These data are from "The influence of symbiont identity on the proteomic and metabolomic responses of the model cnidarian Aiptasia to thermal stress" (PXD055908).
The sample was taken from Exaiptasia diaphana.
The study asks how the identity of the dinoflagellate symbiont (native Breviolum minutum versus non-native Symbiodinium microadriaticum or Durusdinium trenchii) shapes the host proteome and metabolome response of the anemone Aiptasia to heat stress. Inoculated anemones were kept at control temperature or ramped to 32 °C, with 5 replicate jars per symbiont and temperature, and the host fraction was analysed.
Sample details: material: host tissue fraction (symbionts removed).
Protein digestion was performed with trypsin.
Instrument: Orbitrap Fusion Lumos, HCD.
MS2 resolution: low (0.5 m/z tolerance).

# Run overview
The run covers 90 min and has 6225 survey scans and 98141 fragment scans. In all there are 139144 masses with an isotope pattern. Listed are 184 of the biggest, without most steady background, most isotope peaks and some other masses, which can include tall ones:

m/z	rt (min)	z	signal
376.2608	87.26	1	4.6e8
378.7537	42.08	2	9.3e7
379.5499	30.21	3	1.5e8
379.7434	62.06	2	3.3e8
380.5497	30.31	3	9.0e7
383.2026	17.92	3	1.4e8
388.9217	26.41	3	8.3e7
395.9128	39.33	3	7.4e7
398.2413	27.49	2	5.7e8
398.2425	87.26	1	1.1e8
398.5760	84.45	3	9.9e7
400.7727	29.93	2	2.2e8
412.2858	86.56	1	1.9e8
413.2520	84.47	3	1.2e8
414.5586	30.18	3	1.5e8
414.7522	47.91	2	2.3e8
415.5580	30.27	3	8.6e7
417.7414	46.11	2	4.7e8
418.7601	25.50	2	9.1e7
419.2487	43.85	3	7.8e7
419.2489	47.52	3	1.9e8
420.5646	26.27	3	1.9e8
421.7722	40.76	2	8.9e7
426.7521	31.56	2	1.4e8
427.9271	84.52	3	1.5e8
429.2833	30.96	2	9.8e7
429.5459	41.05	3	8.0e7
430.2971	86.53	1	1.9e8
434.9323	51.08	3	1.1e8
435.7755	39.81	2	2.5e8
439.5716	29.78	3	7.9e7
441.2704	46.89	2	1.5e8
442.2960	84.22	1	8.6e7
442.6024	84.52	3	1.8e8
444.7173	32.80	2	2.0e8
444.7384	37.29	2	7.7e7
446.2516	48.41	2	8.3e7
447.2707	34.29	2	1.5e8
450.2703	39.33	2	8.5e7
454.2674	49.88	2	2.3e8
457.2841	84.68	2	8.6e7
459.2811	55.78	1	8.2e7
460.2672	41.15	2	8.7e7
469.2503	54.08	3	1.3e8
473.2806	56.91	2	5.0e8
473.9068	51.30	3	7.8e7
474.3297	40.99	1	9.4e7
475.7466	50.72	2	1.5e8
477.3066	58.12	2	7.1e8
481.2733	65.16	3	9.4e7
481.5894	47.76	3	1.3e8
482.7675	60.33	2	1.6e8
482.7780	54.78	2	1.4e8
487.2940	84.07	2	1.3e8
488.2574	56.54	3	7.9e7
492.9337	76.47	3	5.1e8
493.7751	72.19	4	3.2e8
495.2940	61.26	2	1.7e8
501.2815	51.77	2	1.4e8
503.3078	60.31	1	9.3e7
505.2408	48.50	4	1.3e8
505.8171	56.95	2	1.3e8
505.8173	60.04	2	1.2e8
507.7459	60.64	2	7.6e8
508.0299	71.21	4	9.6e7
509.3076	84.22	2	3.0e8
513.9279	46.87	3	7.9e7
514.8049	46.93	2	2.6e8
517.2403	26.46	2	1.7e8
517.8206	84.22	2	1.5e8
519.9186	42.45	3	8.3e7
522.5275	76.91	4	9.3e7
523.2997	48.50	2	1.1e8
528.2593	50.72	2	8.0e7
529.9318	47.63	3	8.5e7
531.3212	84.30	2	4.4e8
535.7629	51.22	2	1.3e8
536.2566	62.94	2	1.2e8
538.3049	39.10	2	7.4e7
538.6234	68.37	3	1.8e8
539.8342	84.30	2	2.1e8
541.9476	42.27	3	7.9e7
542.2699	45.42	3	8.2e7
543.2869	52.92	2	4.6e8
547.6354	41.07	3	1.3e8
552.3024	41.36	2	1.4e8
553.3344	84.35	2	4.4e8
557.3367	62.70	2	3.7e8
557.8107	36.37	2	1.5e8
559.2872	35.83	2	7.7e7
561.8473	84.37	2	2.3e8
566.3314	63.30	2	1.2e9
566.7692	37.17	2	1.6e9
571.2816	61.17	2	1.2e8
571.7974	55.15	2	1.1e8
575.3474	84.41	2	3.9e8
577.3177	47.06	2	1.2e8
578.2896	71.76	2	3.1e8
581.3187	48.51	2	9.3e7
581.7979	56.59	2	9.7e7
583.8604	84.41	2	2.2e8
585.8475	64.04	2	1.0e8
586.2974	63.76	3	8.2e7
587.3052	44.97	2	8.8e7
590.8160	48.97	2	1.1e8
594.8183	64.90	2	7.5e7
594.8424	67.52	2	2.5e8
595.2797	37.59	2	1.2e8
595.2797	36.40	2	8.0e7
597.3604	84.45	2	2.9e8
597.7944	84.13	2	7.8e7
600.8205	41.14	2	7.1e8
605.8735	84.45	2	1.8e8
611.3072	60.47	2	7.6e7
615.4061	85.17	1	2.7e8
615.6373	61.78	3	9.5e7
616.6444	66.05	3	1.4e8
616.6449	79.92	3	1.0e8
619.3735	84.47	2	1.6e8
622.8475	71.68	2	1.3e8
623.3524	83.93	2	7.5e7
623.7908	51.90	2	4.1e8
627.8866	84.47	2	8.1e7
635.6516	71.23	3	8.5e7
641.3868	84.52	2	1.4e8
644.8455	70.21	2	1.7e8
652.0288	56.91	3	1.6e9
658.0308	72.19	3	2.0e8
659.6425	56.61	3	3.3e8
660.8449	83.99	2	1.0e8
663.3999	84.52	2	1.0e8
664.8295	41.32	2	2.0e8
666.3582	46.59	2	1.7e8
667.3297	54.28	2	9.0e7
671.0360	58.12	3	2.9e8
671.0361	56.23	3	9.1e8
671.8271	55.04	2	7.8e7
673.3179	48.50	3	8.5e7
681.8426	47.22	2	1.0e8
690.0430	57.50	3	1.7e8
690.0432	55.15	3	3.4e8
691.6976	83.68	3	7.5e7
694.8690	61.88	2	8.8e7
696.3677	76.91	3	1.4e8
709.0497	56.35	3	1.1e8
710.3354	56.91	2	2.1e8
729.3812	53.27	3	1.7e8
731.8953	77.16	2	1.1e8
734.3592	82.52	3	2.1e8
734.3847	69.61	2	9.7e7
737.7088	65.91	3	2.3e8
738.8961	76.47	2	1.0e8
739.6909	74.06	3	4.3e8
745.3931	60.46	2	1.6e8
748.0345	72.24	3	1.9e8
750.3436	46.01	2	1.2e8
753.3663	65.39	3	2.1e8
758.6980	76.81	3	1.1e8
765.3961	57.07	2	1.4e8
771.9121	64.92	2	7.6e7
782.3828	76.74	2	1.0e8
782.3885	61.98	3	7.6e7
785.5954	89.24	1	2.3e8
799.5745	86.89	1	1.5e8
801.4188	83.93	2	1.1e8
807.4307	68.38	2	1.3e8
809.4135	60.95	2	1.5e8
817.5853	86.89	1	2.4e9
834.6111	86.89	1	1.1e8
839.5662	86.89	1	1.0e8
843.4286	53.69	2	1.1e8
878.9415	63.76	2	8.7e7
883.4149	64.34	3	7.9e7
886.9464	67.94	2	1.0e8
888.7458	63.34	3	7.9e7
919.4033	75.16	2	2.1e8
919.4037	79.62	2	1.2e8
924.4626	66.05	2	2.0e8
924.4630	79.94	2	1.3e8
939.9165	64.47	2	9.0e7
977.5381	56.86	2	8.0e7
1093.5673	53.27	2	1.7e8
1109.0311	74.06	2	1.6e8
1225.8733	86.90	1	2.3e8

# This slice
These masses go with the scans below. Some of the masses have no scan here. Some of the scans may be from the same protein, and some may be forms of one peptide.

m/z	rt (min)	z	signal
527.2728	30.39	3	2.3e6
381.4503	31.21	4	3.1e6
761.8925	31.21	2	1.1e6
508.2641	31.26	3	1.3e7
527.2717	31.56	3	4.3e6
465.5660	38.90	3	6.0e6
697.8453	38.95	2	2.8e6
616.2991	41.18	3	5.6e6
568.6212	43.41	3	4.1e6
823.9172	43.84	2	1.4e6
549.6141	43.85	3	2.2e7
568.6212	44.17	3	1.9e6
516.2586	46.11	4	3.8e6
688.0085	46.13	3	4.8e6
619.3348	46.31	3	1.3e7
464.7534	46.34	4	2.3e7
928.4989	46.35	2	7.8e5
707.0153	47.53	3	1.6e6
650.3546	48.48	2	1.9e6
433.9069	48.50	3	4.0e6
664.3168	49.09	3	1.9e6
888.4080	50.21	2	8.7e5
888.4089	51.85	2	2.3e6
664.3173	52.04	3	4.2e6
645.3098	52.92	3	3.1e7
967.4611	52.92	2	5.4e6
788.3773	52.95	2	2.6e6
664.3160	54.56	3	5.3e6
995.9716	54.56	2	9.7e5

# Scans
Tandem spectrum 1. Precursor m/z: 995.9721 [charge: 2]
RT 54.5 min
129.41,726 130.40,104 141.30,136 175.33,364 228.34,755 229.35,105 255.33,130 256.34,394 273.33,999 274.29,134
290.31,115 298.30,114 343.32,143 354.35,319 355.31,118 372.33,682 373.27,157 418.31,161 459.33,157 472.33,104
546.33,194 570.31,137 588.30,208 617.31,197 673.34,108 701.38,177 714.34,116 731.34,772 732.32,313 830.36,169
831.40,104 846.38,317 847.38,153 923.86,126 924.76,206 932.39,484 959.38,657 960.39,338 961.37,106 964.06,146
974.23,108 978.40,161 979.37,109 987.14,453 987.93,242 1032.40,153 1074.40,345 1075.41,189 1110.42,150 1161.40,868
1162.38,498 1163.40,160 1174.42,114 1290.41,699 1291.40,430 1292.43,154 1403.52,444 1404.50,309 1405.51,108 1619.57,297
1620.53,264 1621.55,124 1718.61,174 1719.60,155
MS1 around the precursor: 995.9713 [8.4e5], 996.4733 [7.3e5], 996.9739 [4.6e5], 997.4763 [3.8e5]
Interpretation: (cam)-SKVSELESDLDNAQQDR (prob. 85%)
Protein: Uncharacterized protein (A0A913WWE5)
Labelled peaks: b2 = 273.33; y10 = 1161.40; y6 = 731.34; y11 = 1290.41; b3 = 372.33; y8 = 959.38; y10 isotope = 1162.38; precursor-H2O²⁺ = 987.14; y12 = 1403.52; y11 isotope = 1291.40; y1 = 175.33; y9 = 1074.40; y8 isotope = 960.39; y7 = 846.38; y6 isotope = 732.32; y12 isotope = 1404.50; y14 = 1619.57; y14 isotope = 1620.53; b5 = 588.30; y5 = 617.31; y4 = 546.33; y9 isotope = 1075.41; b6 = 701.38; y15 = 1718.61; b7 = 830.36; y3 = 418.31; b3 isotope = 373.27; b4 = 459.33; y15 isotope = 1719.60; y7 isotope = 847.38; b9 = 1032.40; b5-H2O = 570.31; y16²⁺ = 923.86; y6-NH3 or b13-H2O²⁺ = 714.34; y2 = 290.31; a6 = 673.34; b7 isotope = 831.40

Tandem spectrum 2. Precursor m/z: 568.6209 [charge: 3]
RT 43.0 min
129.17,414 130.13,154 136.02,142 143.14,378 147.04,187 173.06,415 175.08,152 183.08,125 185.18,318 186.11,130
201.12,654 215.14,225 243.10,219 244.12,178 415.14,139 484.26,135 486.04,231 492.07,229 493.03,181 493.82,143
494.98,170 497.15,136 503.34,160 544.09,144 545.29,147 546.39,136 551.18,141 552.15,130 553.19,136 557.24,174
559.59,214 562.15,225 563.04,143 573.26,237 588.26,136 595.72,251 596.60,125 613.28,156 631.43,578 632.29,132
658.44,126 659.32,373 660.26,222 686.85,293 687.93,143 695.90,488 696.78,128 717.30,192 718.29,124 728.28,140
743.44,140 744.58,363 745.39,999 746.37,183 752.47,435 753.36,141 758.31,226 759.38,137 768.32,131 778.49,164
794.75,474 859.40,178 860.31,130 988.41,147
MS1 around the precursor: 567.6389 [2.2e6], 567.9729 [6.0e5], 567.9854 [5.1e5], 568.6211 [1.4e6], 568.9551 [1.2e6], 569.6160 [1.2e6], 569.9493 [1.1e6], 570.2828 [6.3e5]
Interpretation: AELEASDETVAD(cam)LRK (prob. 70%)
Protein: Uncharacterized protein (A0A913WWE5), if the peptide is right
Labelled peaks: b2 = 201.12; y11²⁺ = 631.43; y12²⁺ = 695.90; y13²⁺ = 752.47; a2 = 173.06; y1-H2O = 129.17; y5 = 659.32; y10²⁺ = 595.72; y6 = 758.31; y1 = 147.04; y7 = 859.40; y8²⁺ = 494.98; y8 = 988.41; y6 isotope = 759.38; y4 = 588.26; b2-H2O = 183.08

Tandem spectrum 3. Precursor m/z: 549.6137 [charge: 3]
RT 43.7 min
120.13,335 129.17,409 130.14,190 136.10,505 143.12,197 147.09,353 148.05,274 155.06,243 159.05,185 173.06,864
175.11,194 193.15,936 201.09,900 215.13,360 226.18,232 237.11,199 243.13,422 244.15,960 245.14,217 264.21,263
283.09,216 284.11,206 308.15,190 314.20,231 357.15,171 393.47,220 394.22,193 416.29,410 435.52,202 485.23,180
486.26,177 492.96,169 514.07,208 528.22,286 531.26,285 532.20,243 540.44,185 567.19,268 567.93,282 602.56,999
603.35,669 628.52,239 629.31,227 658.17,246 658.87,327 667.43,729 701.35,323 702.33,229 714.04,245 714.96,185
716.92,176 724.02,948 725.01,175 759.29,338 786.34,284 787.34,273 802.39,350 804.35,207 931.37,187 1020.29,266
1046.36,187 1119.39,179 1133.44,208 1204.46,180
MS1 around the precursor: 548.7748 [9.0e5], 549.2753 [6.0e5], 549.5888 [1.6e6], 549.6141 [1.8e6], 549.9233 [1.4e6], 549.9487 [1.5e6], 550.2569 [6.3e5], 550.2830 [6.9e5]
Interpretation: AELEASDETVADLRK (prob. 99%)
Protein: Uncharacterized protein (A0A913WWE5)
Labelled peaks: y5 or y11²⁺ = 602.56; y13²⁺ = 724.02; b2 = 201.09; a2 = 173.06; y12²⁺ = 667.43; y3 = 416.29; y1-H2O = 129.17; y1 = 147.09; y7 = 802.39; y6 = 701.35; y4 = 531.26; y10²⁺ = 567.19; b3 = 314.20; y10 = 1133.44; y8 = 931.37; y9 = 1046.36; y11 = 1204.46

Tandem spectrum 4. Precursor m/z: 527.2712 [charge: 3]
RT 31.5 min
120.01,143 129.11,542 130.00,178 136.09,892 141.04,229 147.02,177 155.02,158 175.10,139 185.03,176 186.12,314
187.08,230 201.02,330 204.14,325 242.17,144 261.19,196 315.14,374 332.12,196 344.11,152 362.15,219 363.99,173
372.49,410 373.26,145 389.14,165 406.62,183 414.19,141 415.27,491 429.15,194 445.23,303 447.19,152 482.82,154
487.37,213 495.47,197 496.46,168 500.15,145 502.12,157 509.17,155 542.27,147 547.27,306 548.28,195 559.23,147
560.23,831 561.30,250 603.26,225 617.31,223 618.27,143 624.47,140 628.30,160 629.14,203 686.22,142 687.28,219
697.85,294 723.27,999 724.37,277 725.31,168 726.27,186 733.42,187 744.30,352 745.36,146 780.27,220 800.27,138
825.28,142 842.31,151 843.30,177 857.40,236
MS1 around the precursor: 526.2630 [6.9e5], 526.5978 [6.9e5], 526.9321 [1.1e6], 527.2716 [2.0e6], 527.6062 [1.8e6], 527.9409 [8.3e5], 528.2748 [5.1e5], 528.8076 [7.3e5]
Interpretation: (cam)-KKAEDDLYDLQGK (prob. 45%); alternatively KKAE(cam)DDLYDLQGK (prob. 10%); alternatively KKAEDD(cam)LYDLQGK (prob. 5%); alternatively KKAED(cam)DLYDLQGK (prob. 5%)
These differ only in where the modification sits.
Protein: Uncharacterized protein (A0A913WWE5), if the peptide is right
Labelled peaks for the leading candidate: y6 = 723.27; immonium Y = 136.09; y5 = 560.23; y1-H2O = 129.11; b6²⁺ = 372.49; b5²⁺ or y3-NH3 = 315.14; b6 = 744.30; y2 = 204.14; b1 = 186.12; y4 = 445.23; y12²⁺ = 697.85; y6 isotope = 724.37; y5 isotope = 561.30; b7 = 857.40; y6²⁺ = 362.15; y3 = 332.12; b7²⁺ = 429.15; b6-H2O = 726.27; y1 = 147.02; y5-H2O = 542.27; b6 isotope = 745.36

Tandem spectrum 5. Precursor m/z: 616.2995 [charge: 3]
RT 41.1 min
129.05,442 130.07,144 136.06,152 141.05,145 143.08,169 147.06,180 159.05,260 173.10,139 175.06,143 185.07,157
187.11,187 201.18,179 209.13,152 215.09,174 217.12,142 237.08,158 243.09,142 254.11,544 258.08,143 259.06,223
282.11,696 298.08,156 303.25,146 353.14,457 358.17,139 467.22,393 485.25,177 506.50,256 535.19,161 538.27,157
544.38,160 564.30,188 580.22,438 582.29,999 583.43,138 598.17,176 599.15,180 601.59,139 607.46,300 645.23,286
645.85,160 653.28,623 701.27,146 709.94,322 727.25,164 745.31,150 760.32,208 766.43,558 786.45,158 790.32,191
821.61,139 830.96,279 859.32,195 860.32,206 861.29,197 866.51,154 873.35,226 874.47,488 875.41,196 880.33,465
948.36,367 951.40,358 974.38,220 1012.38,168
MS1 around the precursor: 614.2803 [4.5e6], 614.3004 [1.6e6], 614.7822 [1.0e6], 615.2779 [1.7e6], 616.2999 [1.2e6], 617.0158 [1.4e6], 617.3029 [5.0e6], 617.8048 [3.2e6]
Interpretation: VSELESDLDNAQQDRK (prob. 99%)
Protein: Uncharacterized protein (A0A913WWE5)
Labelled peaks: y13²⁺ = 766.43; y15²⁺ = 874.47; y1-H2O = 129.05; y12²⁺ = 709.94; b6 or y11²⁺ = 645.23; y14²⁺ = 830.96; a2 = 159.05; b8 = 873.35; y8 = 974.38; b7 = 760.32; y7 = 859.32; b2 = 187.11; y1 = 147.06; y6-H2O = 727.25; y9²⁺ = 544.38; b3-H2O = 298.08; y6 = 745.31; y2 = 303.25; y10²⁺ = 601.59

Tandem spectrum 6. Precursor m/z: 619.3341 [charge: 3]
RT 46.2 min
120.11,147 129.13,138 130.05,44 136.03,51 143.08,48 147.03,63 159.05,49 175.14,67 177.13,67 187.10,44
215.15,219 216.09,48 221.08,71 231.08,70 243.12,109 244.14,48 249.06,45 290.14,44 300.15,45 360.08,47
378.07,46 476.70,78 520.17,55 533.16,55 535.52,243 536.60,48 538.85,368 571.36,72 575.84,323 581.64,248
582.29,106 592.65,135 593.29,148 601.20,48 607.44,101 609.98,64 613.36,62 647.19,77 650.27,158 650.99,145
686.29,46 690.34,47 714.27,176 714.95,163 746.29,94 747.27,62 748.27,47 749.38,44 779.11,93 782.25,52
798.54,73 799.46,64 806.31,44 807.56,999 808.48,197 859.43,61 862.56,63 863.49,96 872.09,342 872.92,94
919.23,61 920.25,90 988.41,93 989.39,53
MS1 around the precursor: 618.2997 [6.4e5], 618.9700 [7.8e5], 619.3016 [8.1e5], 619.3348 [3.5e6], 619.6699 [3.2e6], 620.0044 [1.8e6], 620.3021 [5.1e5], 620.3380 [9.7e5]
Interpretation: LEGEKDDINRDLLVAR (prob. 99%)
Protein: Uncharacterized protein (A0A913WWE5)
Labelled peaks: y14²⁺ = 807.56; y14³⁺ = 538.85; y15²⁺ = 872.09; y15-H2O³⁺ = 575.84; y9²⁺ = 535.52; a2 or b4²⁺ = 215.15; y12²⁺ = 714.27; y11²⁺ = 650.27; y10²⁺ = 593.29; b2 = 243.12; y13²⁺ = 779.11; y5 = 571.36; y1 = 175.14; y6 = 686.29; b3 = 300.15

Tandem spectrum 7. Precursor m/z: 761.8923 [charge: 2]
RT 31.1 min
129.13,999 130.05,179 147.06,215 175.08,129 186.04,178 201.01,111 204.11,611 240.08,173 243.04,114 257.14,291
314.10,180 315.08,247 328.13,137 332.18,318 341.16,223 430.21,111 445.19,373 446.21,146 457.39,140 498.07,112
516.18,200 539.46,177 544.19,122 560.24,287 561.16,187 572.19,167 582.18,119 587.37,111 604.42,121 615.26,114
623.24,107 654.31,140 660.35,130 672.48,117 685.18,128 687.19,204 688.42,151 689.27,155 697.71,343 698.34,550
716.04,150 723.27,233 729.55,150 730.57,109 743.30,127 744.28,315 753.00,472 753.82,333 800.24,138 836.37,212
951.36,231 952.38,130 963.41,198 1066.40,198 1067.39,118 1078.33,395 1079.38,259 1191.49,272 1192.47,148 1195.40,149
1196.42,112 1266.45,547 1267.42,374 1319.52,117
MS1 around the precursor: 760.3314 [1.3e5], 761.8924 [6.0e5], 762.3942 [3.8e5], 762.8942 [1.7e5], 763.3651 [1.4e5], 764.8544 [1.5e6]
Interpretation: KKAEDDLYDLQGK (prob. 99%)
Protein: Uncharacterized protein (A0A913WWE5)
Labelled peaks: y2 = 204.11; y11 = 1266.45; precursor-H2O²⁺ = 753.00; b9 = 1078.33; y11 isotope = 1267.42; y4 = 445.19; y12²⁺ = 697.71; y3 = 332.18; b2 = 257.14; y5 = 560.24; b10 = 1191.49; b9 isotope = 1079.38; y3-NH3 = 315.08; y6 = 723.27; y8 = 951.36; y1 = 147.06; y7 = 836.37; b6 = 687.19; b8 = 963.41; y9 = 1066.40; y3-H2O = 314.10; y2-H2O = 186.04; b2-NH3 = 240.08; b5 = 572.19; y10 = 1195.40; b10 isotope = 1192.47; y4 isotope = 446.21; b7 = 800.24; b3 = 328.13; b11²⁺ = 660.35; y8 isotope = 952.38; a5 = 544.19; y9 isotope = 1067.39; b11 = 1319.52; y10 isotope = 1196.42

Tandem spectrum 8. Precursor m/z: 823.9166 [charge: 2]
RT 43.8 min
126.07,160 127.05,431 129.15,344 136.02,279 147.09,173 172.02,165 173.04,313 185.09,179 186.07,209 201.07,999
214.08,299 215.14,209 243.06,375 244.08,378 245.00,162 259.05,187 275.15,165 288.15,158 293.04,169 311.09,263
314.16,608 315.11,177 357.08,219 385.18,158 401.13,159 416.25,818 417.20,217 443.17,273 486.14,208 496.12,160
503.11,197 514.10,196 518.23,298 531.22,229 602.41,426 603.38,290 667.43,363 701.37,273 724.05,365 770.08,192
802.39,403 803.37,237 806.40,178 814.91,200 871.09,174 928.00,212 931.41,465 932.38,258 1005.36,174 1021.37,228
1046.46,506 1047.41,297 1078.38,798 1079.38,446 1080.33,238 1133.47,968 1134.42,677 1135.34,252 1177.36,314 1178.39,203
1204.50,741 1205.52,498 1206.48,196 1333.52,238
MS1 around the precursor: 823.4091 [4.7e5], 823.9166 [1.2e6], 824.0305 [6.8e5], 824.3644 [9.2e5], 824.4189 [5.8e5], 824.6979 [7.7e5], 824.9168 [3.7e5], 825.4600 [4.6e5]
The same neutral mass as scan 3, at another charge and at about the same time. Shared peaks include scan 3's y6, y7, y8, y9, y10, y11, y12²⁺ and y13²⁺.
Interpretation: AELEASDETVADLRK (prob. 99%)
Protein: Uncharacterized protein (A0A913WWE5)
Labelled peaks: b2 = 201.07; y10 = 1133.47; y3 = 416.25; y11 = 1204.50; y10 isotope = 1134.42; b3 = 314.16; y9 = 1046.46; y11 isotope = 1205.52; y8 = 931.41; y5 = 602.41; y7 = 802.39; y13²⁺ = 724.05; y12²⁺ = 667.43; a2 = 173.04; y9 isotope = 1047.41; y6 = 701.37; b4 = 443.17; y8 isotope = 932.38; y12 = 1333.52; y7 isotope = 803.37; y4 = 531.22; y3 isotope = 417.20; a5 = 486.14; precursor-H2O²⁺ = 814.91; b5 = 514.10; y1 = 147.09; b5-H2O = 496.12

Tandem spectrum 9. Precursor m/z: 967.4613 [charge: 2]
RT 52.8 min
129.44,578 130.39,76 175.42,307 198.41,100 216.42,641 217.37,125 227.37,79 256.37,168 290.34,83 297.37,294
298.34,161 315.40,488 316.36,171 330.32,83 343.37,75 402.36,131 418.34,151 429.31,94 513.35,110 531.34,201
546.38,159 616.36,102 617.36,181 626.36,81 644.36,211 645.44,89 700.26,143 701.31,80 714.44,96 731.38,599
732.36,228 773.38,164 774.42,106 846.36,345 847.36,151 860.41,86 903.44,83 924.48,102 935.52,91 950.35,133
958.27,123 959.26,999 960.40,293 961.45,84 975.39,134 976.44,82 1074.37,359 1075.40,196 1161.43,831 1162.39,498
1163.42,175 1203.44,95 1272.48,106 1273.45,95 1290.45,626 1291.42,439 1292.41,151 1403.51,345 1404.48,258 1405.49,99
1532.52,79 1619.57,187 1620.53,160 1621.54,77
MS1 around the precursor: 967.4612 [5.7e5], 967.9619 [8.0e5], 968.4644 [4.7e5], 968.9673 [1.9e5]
Relative to scan 1, this peptide measures about 57.02 Da lighter. Shared peaks include scan 1's y6, y7, y8, y9, y10, y11, y12 and y14. Moved by the same mass: scan 1's b2 to 216.42, b3 to 315.40, b4 to 402.36, b5 to 531.34, b6 to 644.36.
Interpretation: SKVSELESDLDNAQQDR (prob. 99%)
Protein: Uncharacterized protein (A0A913WWE5)
Labelled peaks: y8 = 959.26; y10 = 1161.43; b2 = 216.42; y11 = 1290.45; y6 = 731.38; y10 isotope = 1162.39; b3 = 315.40; y11 isotope = 1291.42; y9 = 1074.37; y12 = 1403.51; y7 = 846.36; y1 = 175.42; b3-H2O = 297.37; y8 isotope = 960.40; y12 isotope = 1404.48; y6 isotope = 732.36; b6 = 644.36; b5 = 531.34; y9 isotope = 1075.40; y14 = 1619.57; y5 = 617.36; b7 = 773.38; y14 isotope = 1620.53; y4 = 546.38; y7 isotope = 847.36; y3 = 418.34; b9 = 975.39; b4 = 402.36; b5-H2O = 513.35; y11-H2O = 1272.48; b7 isotope = 774.42; a6 = 616.36; y6-NH3 = 714.44; y11-H2O isotope = 1273.45; b11 = 1203.44; b6 isotope = 645.44; b8 = 860.41; y2 = 290.34; b9 isotope = 976.44; b6-H2O = 626.36; y13 = 1532.52

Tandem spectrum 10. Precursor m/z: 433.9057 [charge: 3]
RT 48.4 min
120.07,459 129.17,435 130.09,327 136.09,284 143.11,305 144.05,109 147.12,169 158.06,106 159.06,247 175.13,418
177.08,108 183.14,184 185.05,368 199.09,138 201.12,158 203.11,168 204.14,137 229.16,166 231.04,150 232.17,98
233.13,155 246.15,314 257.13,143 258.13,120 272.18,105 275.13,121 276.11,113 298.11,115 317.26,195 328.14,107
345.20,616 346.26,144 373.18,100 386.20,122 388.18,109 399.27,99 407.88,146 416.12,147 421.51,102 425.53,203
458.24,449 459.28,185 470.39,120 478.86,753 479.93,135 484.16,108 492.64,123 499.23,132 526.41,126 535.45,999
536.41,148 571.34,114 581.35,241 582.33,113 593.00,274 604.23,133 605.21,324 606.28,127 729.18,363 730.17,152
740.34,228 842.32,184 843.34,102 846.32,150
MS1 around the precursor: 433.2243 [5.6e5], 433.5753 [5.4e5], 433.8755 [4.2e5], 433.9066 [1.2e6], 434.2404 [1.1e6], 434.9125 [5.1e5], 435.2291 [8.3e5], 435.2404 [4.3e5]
Relative to scan 6, this peptide measures about 556.29 Da lighter. The peaks in common include scan 6's y1, y5, y9²⁺ and y10²⁺.
Interpretation: DDINRDLLVAR (prob. 99%)
Protein: Uncharacterized protein (A0A913WWE5)
Labelled peaks: y9²⁺ = 535.45; y8²⁺ = 478.86; y3 = 345.20; y4 = 458.24; y1 = 175.13; b6 = 729.18; y2 = 246.15; y10²⁺ = 593.00; y4 isotope = 459.28; b7 = 842.32; b6 isotope = 730.17; b2 = 231.04; y5 = 571.34; y3-NH3 = 328.14; y1-NH3 = 158.06; b7 isotope = 843.34

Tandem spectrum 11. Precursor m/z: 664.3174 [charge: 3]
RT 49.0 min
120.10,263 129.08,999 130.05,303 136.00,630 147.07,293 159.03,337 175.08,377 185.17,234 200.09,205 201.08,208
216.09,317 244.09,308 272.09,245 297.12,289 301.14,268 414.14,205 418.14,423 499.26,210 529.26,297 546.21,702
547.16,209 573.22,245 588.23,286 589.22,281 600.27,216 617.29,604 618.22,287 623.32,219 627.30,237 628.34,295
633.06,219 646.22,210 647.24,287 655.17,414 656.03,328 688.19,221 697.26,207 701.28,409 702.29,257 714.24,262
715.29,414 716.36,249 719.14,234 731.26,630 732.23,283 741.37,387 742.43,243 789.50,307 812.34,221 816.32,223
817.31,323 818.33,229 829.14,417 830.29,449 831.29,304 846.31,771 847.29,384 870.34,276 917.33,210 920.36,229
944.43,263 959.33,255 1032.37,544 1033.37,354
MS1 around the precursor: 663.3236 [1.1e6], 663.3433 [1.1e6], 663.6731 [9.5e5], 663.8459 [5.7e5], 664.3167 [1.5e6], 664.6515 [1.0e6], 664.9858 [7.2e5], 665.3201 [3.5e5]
The same neutral mass as scan 1, in a different charge state, but 5 min earlier. A modification may sit on another residue here, which would move the fragments between the two sites. Shared peaks include that scan's b9, y1, y3, y4, y5, y6, y7 and y8.
Interpretation: SKVSE(cam)LESDLDNAQQDR (prob. 70%)
Protein: Uncharacterized protein (A0A913WWE5), if the peptide is right
Labelled peaks: y7 = 846.31; y4 = 546.21; y6 = 731.26; y5 = 617.29; b9 = 1032.37; b7 = 830.29; y3 = 418.14; b6 = 701.28; y7 isotope = 847.29; y1 = 175.08; b9 isotope = 1033.37; b2 = 216.09; b7 isotope = 831.29; b3-H2O = 297.12; y5 isotope = 618.22; b5 = 588.23; y6 isotope = 732.23; y6-NH3 or b13-H2O²⁺ = 714.24; y8 = 959.33; y2-H2O = 272.09; b10²⁺ = 573.22; b7-H2O = 812.34; b8 = 917.33; y11²⁺ = 646.22; y4 isotope = 547.16

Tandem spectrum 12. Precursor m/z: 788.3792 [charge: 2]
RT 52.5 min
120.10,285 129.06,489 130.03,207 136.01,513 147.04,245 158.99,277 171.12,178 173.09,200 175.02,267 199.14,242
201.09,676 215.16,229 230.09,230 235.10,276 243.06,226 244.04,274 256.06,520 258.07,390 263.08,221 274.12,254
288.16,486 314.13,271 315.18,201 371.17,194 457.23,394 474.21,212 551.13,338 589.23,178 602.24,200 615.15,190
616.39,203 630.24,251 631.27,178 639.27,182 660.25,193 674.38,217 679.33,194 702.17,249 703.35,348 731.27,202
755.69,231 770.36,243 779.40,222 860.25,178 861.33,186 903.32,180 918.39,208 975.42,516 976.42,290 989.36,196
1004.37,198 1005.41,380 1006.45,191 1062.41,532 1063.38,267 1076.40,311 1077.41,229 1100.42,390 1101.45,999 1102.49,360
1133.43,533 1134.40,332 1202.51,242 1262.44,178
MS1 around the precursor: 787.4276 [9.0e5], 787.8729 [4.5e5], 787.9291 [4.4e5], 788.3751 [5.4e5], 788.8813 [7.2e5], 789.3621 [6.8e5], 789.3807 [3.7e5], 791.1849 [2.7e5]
Interpretation: AELEASDE(cam)TVADLR (prob. 45%); alternatively AELEASD(cam)ETVADLR (prob. 5%); alternatively AELEASDETVAD(cam)LR (prob. 5%)
These differ only in where the modification sits.
Protein: Uncharacterized protein (A0A913WWE5), if the peptide is right
Labelled peaks for the leading candidate: b2 = 201.09; y10 = 1133.43; y9 = 1062.41; y8 = 975.42; y2 = 288.16; y4-NH3 = 457.23; y10 isotope = 1134.40; y8 isotope = 976.42; b3 = 314.13; y9 isotope = 1063.38; y1 = 175.02; precursor-H2O²⁺ = 779.40; y6 = 674.38; y4 = 474.21; a2 = 173.09; y11 = 1262.44

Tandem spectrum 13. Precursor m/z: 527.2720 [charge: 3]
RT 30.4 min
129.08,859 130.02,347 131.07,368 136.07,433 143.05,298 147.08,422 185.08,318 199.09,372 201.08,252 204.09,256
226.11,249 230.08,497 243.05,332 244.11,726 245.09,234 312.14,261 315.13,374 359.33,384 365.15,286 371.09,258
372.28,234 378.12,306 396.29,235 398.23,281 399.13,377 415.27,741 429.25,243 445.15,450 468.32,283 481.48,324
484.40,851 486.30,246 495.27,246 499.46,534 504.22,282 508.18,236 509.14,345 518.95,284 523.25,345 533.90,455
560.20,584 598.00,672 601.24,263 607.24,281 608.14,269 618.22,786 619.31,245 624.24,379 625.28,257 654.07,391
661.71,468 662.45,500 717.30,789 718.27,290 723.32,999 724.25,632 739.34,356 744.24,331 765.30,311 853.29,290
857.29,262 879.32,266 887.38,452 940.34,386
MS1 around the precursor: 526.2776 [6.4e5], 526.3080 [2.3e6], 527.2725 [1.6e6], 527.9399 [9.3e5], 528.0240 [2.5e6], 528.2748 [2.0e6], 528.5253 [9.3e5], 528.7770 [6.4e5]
Interpretation: KKAEDD(cam)LYDLQGK (prob. 30%); alternatively KKAE(cam)DDLYDLQGK (prob. 20%); alternatively KKAED(cam)DLYDLQGK (prob. 15%); alternatively (cam)-KKAEDDLYDLQGK (prob. 5%)
These differ only in where the modification sits.
Protein: Uncharacterized protein (A0A913WWE5), if the peptide is right
Labelled peaks for the leading candidate: y6 = 723.32; y1-H2O or b2²⁺ = 129.08; b12²⁺ = 717.30; y5 = 560.20; y11²⁺ = 662.45; y4 = 445.15; immonium Y = 136.07; y1 = 147.08; b6 = 744.24; b7 = 857.29; y2 = 204.09; b7²⁺ or a4 = 429.25

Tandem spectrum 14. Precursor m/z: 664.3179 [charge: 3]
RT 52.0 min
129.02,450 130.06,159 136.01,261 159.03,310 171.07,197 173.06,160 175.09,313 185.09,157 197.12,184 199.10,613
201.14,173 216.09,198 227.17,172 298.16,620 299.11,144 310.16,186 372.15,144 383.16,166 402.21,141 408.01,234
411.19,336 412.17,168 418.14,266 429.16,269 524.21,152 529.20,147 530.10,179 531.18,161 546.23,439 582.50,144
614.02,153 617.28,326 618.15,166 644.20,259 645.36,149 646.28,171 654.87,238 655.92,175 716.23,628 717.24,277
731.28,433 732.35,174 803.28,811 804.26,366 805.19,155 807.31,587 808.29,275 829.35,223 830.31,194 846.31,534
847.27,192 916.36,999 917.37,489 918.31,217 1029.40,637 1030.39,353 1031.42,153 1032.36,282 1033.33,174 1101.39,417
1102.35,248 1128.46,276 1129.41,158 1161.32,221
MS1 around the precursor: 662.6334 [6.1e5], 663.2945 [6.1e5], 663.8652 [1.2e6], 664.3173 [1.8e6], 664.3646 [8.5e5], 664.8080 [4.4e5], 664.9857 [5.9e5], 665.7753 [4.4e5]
Interpretation: unknown

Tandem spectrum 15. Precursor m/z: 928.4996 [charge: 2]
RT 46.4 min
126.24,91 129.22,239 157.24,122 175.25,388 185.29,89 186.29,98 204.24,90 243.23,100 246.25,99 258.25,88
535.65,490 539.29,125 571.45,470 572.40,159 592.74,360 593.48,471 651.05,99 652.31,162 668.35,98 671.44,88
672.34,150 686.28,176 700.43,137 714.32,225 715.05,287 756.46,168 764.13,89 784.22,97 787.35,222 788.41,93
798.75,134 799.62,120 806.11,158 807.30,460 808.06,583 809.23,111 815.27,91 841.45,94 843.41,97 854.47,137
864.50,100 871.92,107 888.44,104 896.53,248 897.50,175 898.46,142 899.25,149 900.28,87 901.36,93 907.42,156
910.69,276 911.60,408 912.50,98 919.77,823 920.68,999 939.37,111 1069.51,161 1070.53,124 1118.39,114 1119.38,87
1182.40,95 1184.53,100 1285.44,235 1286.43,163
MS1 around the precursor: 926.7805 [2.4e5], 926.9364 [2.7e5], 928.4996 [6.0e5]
The same neutral mass as scan 6, at another charge and at about the same time. Recurring here: scan 6's b2, y1, y5, y6, y9²⁺, y12²⁺, y14²⁺ and y15²⁺.
Interpretation: LEGEKDDINRDLLVAR (prob. 99%)
Protein: Uncharacterized protein (A0A913WWE5)
Labelled peaks: precursor-H2O²⁺ = 919.77; y9²⁺ = 535.65; y5 = 571.45; y14²⁺ = 807.30; y1 = 175.25; y10²⁺ = 592.74; b11 = 1285.44; y12²⁺ = 714.32; b7 = 787.35; y6 = 686.28; b11 isotope = 1286.43; y9 = 1069.51; y5 isotope = 572.40; b6 = 672.34; b5-H2O = 539.29; y9 isotope = 1070.53; y15²⁺ = 871.92; y10 = 1184.53; b2 = 243.23; y2 = 246.25; y6-H2O = 668.35; b7 isotope = 788.41

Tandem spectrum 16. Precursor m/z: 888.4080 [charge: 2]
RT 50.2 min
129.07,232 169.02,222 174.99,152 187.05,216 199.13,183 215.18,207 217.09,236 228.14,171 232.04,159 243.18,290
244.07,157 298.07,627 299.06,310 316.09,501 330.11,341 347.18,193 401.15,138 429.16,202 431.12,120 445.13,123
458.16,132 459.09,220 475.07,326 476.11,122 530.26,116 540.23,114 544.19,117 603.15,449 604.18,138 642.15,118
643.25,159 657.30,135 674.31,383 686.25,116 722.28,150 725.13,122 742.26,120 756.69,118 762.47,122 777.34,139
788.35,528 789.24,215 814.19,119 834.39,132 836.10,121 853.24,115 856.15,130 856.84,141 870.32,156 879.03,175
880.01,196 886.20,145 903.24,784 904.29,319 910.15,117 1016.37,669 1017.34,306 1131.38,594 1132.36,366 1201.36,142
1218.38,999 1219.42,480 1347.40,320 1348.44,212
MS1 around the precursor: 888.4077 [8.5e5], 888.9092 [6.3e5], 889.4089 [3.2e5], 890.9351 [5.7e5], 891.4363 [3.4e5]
Relative to scan 5, this peptide measures about 71.08 Da lighter. The peaks in common include scan 5's b2. Moved by the same mass: that scan's y7 to 788.35 (y6 here), y8 to 903.24 (y7 here).
Interpretation: VSELESDLDNAQQD(cam)R (prob. 75%)
Protein: Uncharacterized protein (A0A913WWE5), if the peptide is right
Labelled peaks: y10 = 1218.38; y7 = 903.24; y8 = 1016.37; b3-H2O = 298.07; y9 = 1131.38; y6 = 788.35; b3 = 316.09; y10 isotope = 1219.42; y4 = 603.15; y5 or y11²⁺ = 674.31; y9 isotope = 1132.36; y3 = 475.07; y11 = 1347.40; y7 isotope = 904.29; y8 isotope = 1017.34; b2-H2O = 169.02; b2 = 187.05; y6 isotope = 789.24; y11 isotope = 1348.44; b4 = 429.16; y2 = 347.18; y1 = 174.99; y10-NH3 = 1201.36; a4 = 401.15; y4 isotope = 604.18; y3-NH3 = 458.16; y3 isotope = 476.11; b7-H2O = 742.26; a5 = 530.26; b5-H2O = 540.23

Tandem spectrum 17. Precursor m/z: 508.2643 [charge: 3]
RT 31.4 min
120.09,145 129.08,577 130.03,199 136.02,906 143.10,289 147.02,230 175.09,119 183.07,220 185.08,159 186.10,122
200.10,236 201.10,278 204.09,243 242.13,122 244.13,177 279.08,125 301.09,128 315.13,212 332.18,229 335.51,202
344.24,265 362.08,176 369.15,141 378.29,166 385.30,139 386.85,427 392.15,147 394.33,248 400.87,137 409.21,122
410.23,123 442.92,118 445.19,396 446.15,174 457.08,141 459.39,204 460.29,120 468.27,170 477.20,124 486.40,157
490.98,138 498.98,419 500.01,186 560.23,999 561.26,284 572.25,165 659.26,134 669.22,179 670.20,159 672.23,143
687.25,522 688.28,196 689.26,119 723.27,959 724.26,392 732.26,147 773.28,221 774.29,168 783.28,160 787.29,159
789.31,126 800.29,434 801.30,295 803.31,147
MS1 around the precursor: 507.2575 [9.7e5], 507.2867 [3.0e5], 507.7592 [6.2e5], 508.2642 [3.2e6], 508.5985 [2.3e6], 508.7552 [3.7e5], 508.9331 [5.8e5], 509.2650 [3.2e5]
Same neutral mass as scan 7, in a different charge state and at about the same time. Shared peaks include that scan's b6, b7, y1, y2, y3, y4, y5 and y6.
Interpretation: KKAEDDLYDLQGK (prob. 99%)
Protein: Uncharacterized protein (A0A913WWE5)
Labelled peaks: y5 = 560.23; y6 = 723.27; immonium Y = 136.02; b2²⁺ or y1-H2O = 129.08; b6 = 687.25; b7 = 800.29; y4 = 445.19; y6 isotope = 724.26; y5 isotope = 561.26; b6²⁺ = 344.24; y2 = 204.09; y1 = 147.02; y3 = 332.18; y3-NH3 = 315.13; b6 isotope = 688.28; b6-H2O = 669.22; y6²⁺ = 362.08; b5 = 572.25; b7²⁺ = 400.87

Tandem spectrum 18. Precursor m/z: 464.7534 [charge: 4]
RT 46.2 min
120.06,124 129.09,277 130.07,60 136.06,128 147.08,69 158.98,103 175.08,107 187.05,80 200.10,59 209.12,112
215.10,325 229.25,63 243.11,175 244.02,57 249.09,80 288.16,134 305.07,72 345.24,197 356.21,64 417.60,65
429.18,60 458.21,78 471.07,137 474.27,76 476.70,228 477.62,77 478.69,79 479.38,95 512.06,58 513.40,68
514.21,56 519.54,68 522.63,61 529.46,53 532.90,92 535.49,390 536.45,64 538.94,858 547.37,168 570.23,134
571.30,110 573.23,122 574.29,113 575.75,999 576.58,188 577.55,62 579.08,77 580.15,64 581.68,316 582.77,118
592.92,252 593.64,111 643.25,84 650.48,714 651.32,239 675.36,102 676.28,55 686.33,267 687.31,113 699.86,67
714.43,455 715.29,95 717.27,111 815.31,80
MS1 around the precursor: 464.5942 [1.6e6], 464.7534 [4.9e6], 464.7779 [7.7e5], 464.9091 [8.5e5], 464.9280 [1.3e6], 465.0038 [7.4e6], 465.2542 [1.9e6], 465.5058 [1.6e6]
Same neutral mass as scan 15, at another charge and at about the same time. Shared peaks include that scan's b2, y1, y6, y9²⁺, y10²⁺ and y12²⁺.
Interpretation: LEGEKDDINRDLLVAR (prob. 99%)
Protein: Uncharacterized protein (A0A913WWE5)
Labelled peaks: y14³⁺ = 538.94; y11²⁺ = 650.48; y12²⁺ = 714.43; y9²⁺ = 535.49; a2 = 215.10; y15³⁺ = 581.68; y6 = 686.33; y10²⁺ = 592.92; y12³⁺ = 476.70; y3 = 345.24; b2 = 243.11; y6 isotope = 687.31; y1 = 175.08; b11²⁺ = 643.25; y8²⁺ = 478.69; y4 = 458.21; b12²⁺ = 699.86; b4 = 429.18

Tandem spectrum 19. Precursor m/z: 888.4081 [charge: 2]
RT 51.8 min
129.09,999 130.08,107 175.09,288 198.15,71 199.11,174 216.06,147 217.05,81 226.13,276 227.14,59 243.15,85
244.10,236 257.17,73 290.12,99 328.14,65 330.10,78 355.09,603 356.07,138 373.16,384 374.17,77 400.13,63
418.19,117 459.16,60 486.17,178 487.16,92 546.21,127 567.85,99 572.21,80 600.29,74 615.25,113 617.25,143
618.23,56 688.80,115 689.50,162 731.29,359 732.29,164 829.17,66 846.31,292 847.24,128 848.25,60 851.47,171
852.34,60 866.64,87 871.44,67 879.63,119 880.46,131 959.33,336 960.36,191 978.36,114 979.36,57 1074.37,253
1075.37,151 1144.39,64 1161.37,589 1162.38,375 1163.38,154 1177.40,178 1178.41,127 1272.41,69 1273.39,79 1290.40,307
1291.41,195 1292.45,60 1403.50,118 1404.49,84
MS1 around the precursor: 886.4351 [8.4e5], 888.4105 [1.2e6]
Against scan 9, this peptide measures about 158.11 Da lighter. Recurring here: that scan's y5, y6, y7, y8, y9, y10, y11 and y12. Moved by the same mass: scan 9's b4 to 244.10 (b2 here), b5 to 373.16 (b3 here), b6 to 486.17 (b4 here), b7 to 615.25 (b5 here).
Interpretation: (cam)-VSELESDLDNAQQDR (prob. 70%)
Protein: Uncharacterized protein (A0A913WWE5), if the peptide is right
Labelled peaks: a1 = 129.09; b3-H2O = 355.09; y10 = 1161.37; b3 = 373.16; y10 isotope = 1162.38; y6 = 731.29; y8 = 959.33; y11 = 1290.40; y7 = 846.31; y1 = 175.09; b2-H2O = 226.13; y9 = 1074.37; b2 = 244.10; y11 isotope = 1291.41; y8 isotope = 960.36; b4 = 486.17; y6 isotope = 732.29; y9 isotope = 1075.37; a2 = 216.06; y5 = 617.25; b3-H2O isotope = 356.07; y7 isotope = 847.24; y4 = 546.21; precursor-H2O²⁺ = 879.63; y12 = 1403.50; y3 = 418.19; b5 = 615.25; y2 = 290.12; y12 isotope = 1404.49; y10-H2O²⁺ = 572.21; y11-NH3 = 1273.39; b3 isotope = 374.17; y5-NH3 = 600.29; y11-H2O = 1272.41; y7-NH3 = 829.17; y10-NH3 = 1144.39; y3-H2O = 400.13; y5 isotope = 618.23

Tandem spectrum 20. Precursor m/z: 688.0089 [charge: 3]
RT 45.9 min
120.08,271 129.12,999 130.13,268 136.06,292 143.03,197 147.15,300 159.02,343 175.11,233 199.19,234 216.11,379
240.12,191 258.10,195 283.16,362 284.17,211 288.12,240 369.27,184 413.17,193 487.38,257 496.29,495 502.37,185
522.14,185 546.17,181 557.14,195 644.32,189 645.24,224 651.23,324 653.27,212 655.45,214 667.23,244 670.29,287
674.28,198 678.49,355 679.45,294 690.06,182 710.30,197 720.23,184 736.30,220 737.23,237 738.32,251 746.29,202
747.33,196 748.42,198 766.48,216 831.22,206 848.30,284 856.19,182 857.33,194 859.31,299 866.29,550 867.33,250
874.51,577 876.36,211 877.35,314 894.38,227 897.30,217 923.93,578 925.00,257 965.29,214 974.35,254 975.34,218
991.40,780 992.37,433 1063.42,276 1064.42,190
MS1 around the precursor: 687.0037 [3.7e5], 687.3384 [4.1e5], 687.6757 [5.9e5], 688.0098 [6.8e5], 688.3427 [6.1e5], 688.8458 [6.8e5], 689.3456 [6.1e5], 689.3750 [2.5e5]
Relative to scan 9, this peptide measures about 128.10 Da heavier. Recurring here: scan 9's b2 and b6. Moved by the same mass: that scan's y3 to 546.17 (y4 here), y4 to 674.28 (y5 here), y6 to 859.31 (y7 here), y7 to 974.35 (y8 here).
Interpretation: SKVSELESDLDNAQQDRK (prob. 99%)
Protein: Uncharacterized protein (A0A913WWE5)
Labelled peaks: y1-H2O = 129.12; y16²⁺ = 923.93; y15²⁺ = 874.51; b2 = 216.11; y1 = 147.15; y7 = 859.31; y8 = 974.35; y11²⁺ = 645.24; y13²⁺ = 766.48; y14²⁺ = 831.22; y5 = 674.28; y12²⁺ = 710.30; b6 = 644.32; y4 = 546.17

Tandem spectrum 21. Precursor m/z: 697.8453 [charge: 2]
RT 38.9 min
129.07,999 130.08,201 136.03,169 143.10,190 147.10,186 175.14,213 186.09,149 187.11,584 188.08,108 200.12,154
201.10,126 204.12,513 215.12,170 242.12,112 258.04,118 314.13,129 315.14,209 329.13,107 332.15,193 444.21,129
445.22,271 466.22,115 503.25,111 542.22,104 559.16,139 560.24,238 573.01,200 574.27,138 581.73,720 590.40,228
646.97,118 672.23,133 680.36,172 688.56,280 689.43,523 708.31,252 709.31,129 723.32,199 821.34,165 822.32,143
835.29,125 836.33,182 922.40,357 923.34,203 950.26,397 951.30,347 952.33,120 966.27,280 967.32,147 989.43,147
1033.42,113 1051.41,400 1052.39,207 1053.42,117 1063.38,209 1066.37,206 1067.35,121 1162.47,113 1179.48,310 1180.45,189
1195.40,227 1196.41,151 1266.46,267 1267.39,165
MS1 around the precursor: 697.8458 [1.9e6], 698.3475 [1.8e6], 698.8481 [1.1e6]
Compared with scan 7, the neutral mass is about 128.09 Da lighter. The peaks in common include scan 7's y3, y4, y5, y6, y7, y9, y10 and y11. Moved by the same mass: that scan's b3 to 200.12 (b2 here), b5 to 444.21 (b4 here), b6 to 559.16 (b5 here), b7 to 672.23 (b6 here), b8 to 835.29 (b7 here).
Interpretation: KAEDDLYDLQGK (prob. 99%)
Protein: Uncharacterized protein (A0A913WWE5)
Labelled peaks: y1-H2O = 129.07; y2 = 204.12; b8 = 950.26; y4 = 445.22; y11 = 1266.46; y5 = 560.24; y10 = 1195.40; b9 = 1063.38; y9 = 1066.37; y6 = 723.32; y3 = 332.15; y1 = 147.10; y7 = 836.33; immonium Y = 136.03; y11 isotope = 1267.39; b2 = 200.12; y10 isotope = 1196.41; y2-H2O = 186.09; b5 = 559.16; b6 = 672.23; b4 = 444.21; y3-H2O = 314.13; b7 = 835.29; y9 isotope = 1067.35; b3 = 329.13; y5-H2O or b5-NH3 = 542.22

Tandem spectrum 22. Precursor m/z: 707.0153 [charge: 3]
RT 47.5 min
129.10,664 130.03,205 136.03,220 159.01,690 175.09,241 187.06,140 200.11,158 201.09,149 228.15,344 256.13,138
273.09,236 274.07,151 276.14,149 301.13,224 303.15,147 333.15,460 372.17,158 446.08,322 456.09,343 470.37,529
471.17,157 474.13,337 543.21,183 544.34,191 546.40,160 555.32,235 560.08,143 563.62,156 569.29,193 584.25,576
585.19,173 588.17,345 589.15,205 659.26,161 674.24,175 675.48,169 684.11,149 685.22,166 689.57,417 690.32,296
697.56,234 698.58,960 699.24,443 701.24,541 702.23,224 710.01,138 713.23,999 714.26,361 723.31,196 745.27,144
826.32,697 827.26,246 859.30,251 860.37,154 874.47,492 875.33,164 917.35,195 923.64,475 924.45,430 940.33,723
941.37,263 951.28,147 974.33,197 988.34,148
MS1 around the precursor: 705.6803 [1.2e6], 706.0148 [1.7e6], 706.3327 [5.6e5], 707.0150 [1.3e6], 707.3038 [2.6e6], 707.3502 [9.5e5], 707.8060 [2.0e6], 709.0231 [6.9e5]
Against scan 20, the neutral mass is about 57.02 Da heavier. Shared peaks include scan 20's y4, y5, y7, y8, y12²⁺, y15²⁺ and y16²⁺. Shifted by that mass: scan 20's b2 to 273.09.
Interpretation: (cam)-SKVSELESDLDNAQQDRK (prob. 75%); alternatively SK(cam)VSELESDLDNAQQDRK (prob. 10%)
These differ only in where the modification sits.
Protein: Uncharacterized protein (A0A913WWE5)
Labelled peaks for the leading candidate: y15²⁺ = 874.47; y16²⁺ = 923.64; b5 = 588.17; y7 = 859.30; b2 = 273.09; y8 = 974.33; b13²⁺ = 723.31; b8 = 917.35; y9²⁺ = 544.34; y5 = 674.24; y4 = 546.40; b3 = 372.17; y7 isotope = 860.37; y17²⁺ = 988.34; y2 = 303.15; y6 = 745.27; y12²⁺ = 710.01

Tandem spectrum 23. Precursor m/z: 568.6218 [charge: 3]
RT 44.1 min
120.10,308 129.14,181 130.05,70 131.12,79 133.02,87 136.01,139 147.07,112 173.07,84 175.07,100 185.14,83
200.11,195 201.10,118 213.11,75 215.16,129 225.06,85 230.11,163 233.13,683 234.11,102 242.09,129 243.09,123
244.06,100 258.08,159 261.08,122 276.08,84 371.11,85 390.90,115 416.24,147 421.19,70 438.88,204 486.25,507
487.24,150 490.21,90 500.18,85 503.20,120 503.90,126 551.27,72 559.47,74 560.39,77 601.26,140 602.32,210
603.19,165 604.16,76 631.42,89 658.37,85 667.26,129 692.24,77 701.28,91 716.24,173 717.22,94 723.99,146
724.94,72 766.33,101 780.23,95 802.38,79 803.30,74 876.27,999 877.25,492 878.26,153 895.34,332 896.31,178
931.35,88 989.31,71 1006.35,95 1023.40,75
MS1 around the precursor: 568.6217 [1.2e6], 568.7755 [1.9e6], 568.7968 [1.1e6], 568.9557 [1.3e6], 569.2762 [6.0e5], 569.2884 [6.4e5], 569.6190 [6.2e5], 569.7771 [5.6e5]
Compared with scan 3, this peptide measures about 57.02 Da heavier. Shared peaks include scan 3's y1, y3, y7, y8, y12²⁺ and y13²⁺. Moved by the same mass: scan 3's b2 to 258.08, b3 to 371.11.
Interpretation: (cam)-AELEASDETVADLRK (prob. 70%); alternatively AE(cam)LEASDETVADLRK (prob. 15%)
These differ only in where the modification sits.
Protein: Uncharacterized protein (A0A913WWE5)
Labelled peaks for the leading candidate: y5 = 602.32; b1 = 129.14; a2 = 230.11; b2 = 258.08; y3 = 416.24; y13²⁺ = 723.99; y12²⁺ = 667.26; y1 = 147.07; y6 or b13²⁺ = 701.28; y8 = 931.35; b4 = 500.18; b6 = 658.37; b3 = 371.11; y7 = 802.38; b13-H2O²⁺ = 692.24

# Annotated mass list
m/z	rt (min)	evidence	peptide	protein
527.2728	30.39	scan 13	KKAEDD(cam)LYDLQGK (only a guess)	Uncharacterized protein (A0A913WWE5), if the peptide is right
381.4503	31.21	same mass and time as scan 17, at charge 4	KKAEDDLYDLQGK	Uncharacterized protein (A0A913WWE5)
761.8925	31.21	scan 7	KKAEDDLYDLQGK	Uncharacterized protein (A0A913WWE5)
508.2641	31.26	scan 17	KKAEDDLYDLQGK	Uncharacterized protein (A0A913WWE5)
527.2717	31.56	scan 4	(cam)-KKAEDDLYDLQGK (only a guess)	Uncharacterized protein (A0A913WWE5), if the peptide is right
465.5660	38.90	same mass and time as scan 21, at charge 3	KAEDDLYDLQGK	Uncharacterized protein (A0A913WWE5)
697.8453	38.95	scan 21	KAEDDLYDLQGK	Uncharacterized protein (A0A913WWE5)
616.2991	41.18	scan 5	VSELESDLDNAQQDRK	Uncharacterized protein (A0A913WWE5)
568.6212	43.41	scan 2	AELEASDETVAD(cam)LRK (uncertain)	Uncharacterized protein (A0A913WWE5), if the peptide is right
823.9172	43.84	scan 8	AELEASDETVADLRK	Uncharacterized protein (A0A913WWE5)
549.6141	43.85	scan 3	AELEASDETVADLRK	Uncharacterized protein (A0A913WWE5)
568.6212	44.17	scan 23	(cam)-AELEASDETVADLRK (site uncertain)	Uncharacterized protein (A0A913WWE5)
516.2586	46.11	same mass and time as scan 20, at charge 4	SKVSELESDLDNAQQDRK	Uncharacterized protein (A0A913WWE5)
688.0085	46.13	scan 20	SKVSELESDLDNAQQDRK	Uncharacterized protein (A0A913WWE5)
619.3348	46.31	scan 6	LEGEKDDINRDLLVAR	Uncharacterized protein (A0A913WWE5)
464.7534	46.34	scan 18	LEGEKDDINRDLLVAR	Uncharacterized protein (A0A913WWE5)
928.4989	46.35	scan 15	LEGEKDDINRDLLVAR	Uncharacterized protein (A0A913WWE5)
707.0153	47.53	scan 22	(cam)-SKVSELESDLDNAQQDRK (site uncertain)	Uncharacterized protein (A0A913WWE5)
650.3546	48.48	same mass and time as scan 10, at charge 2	DDINRDLLVAR	Uncharacterized protein (A0A913WWE5)
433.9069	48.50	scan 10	DDINRDLLVAR	Uncharacterized protein (A0A913WWE5)
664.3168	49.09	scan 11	SKVSE(cam)LESDLDNAQQDR (uncertain)	Uncharacterized protein (A0A913WWE5), if the peptide is right
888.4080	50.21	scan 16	VSELESDLDNAQQD(cam)R (uncertain)	Uncharacterized protein (A0A913WWE5), if the peptide is right
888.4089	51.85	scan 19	(cam)-VSELESDLDNAQQDR (uncertain)	Uncharacterized protein (A0A913WWE5), if the peptide is right
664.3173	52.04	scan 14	no label	-
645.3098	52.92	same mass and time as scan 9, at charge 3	SKVSELESDLDNAQQDR	Uncharacterized protein (A0A913WWE5)
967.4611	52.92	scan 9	SKVSELESDLDNAQQDR	Uncharacterized protein (A0A913WWE5)
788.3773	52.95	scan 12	AELEASDE(cam)TVADLR (only a guess)	Uncharacterized protein (A0A913WWE5), if the peptide is right
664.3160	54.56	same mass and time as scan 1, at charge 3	(cam)-SKVSELESDLDNAQQDR	Uncharacterized protein (A0A913WWE5)
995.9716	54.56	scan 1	(cam)-SKVSELESDLDNAQQDR	Uncharacterized protein (A0A913WWE5)

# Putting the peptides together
- Scans 1, 3, 5, 6, 7, 8, 9, 10, 15, 17, 18, 20, 21, 22 and 23: 8 peptides of Uncharacterized protein (A0A913WWE5). These scans cover residues 882-896 and 901-946 of its 2825 residues. Scans 2, 4, 11, 12, 13, 16 and 19 may belong here too.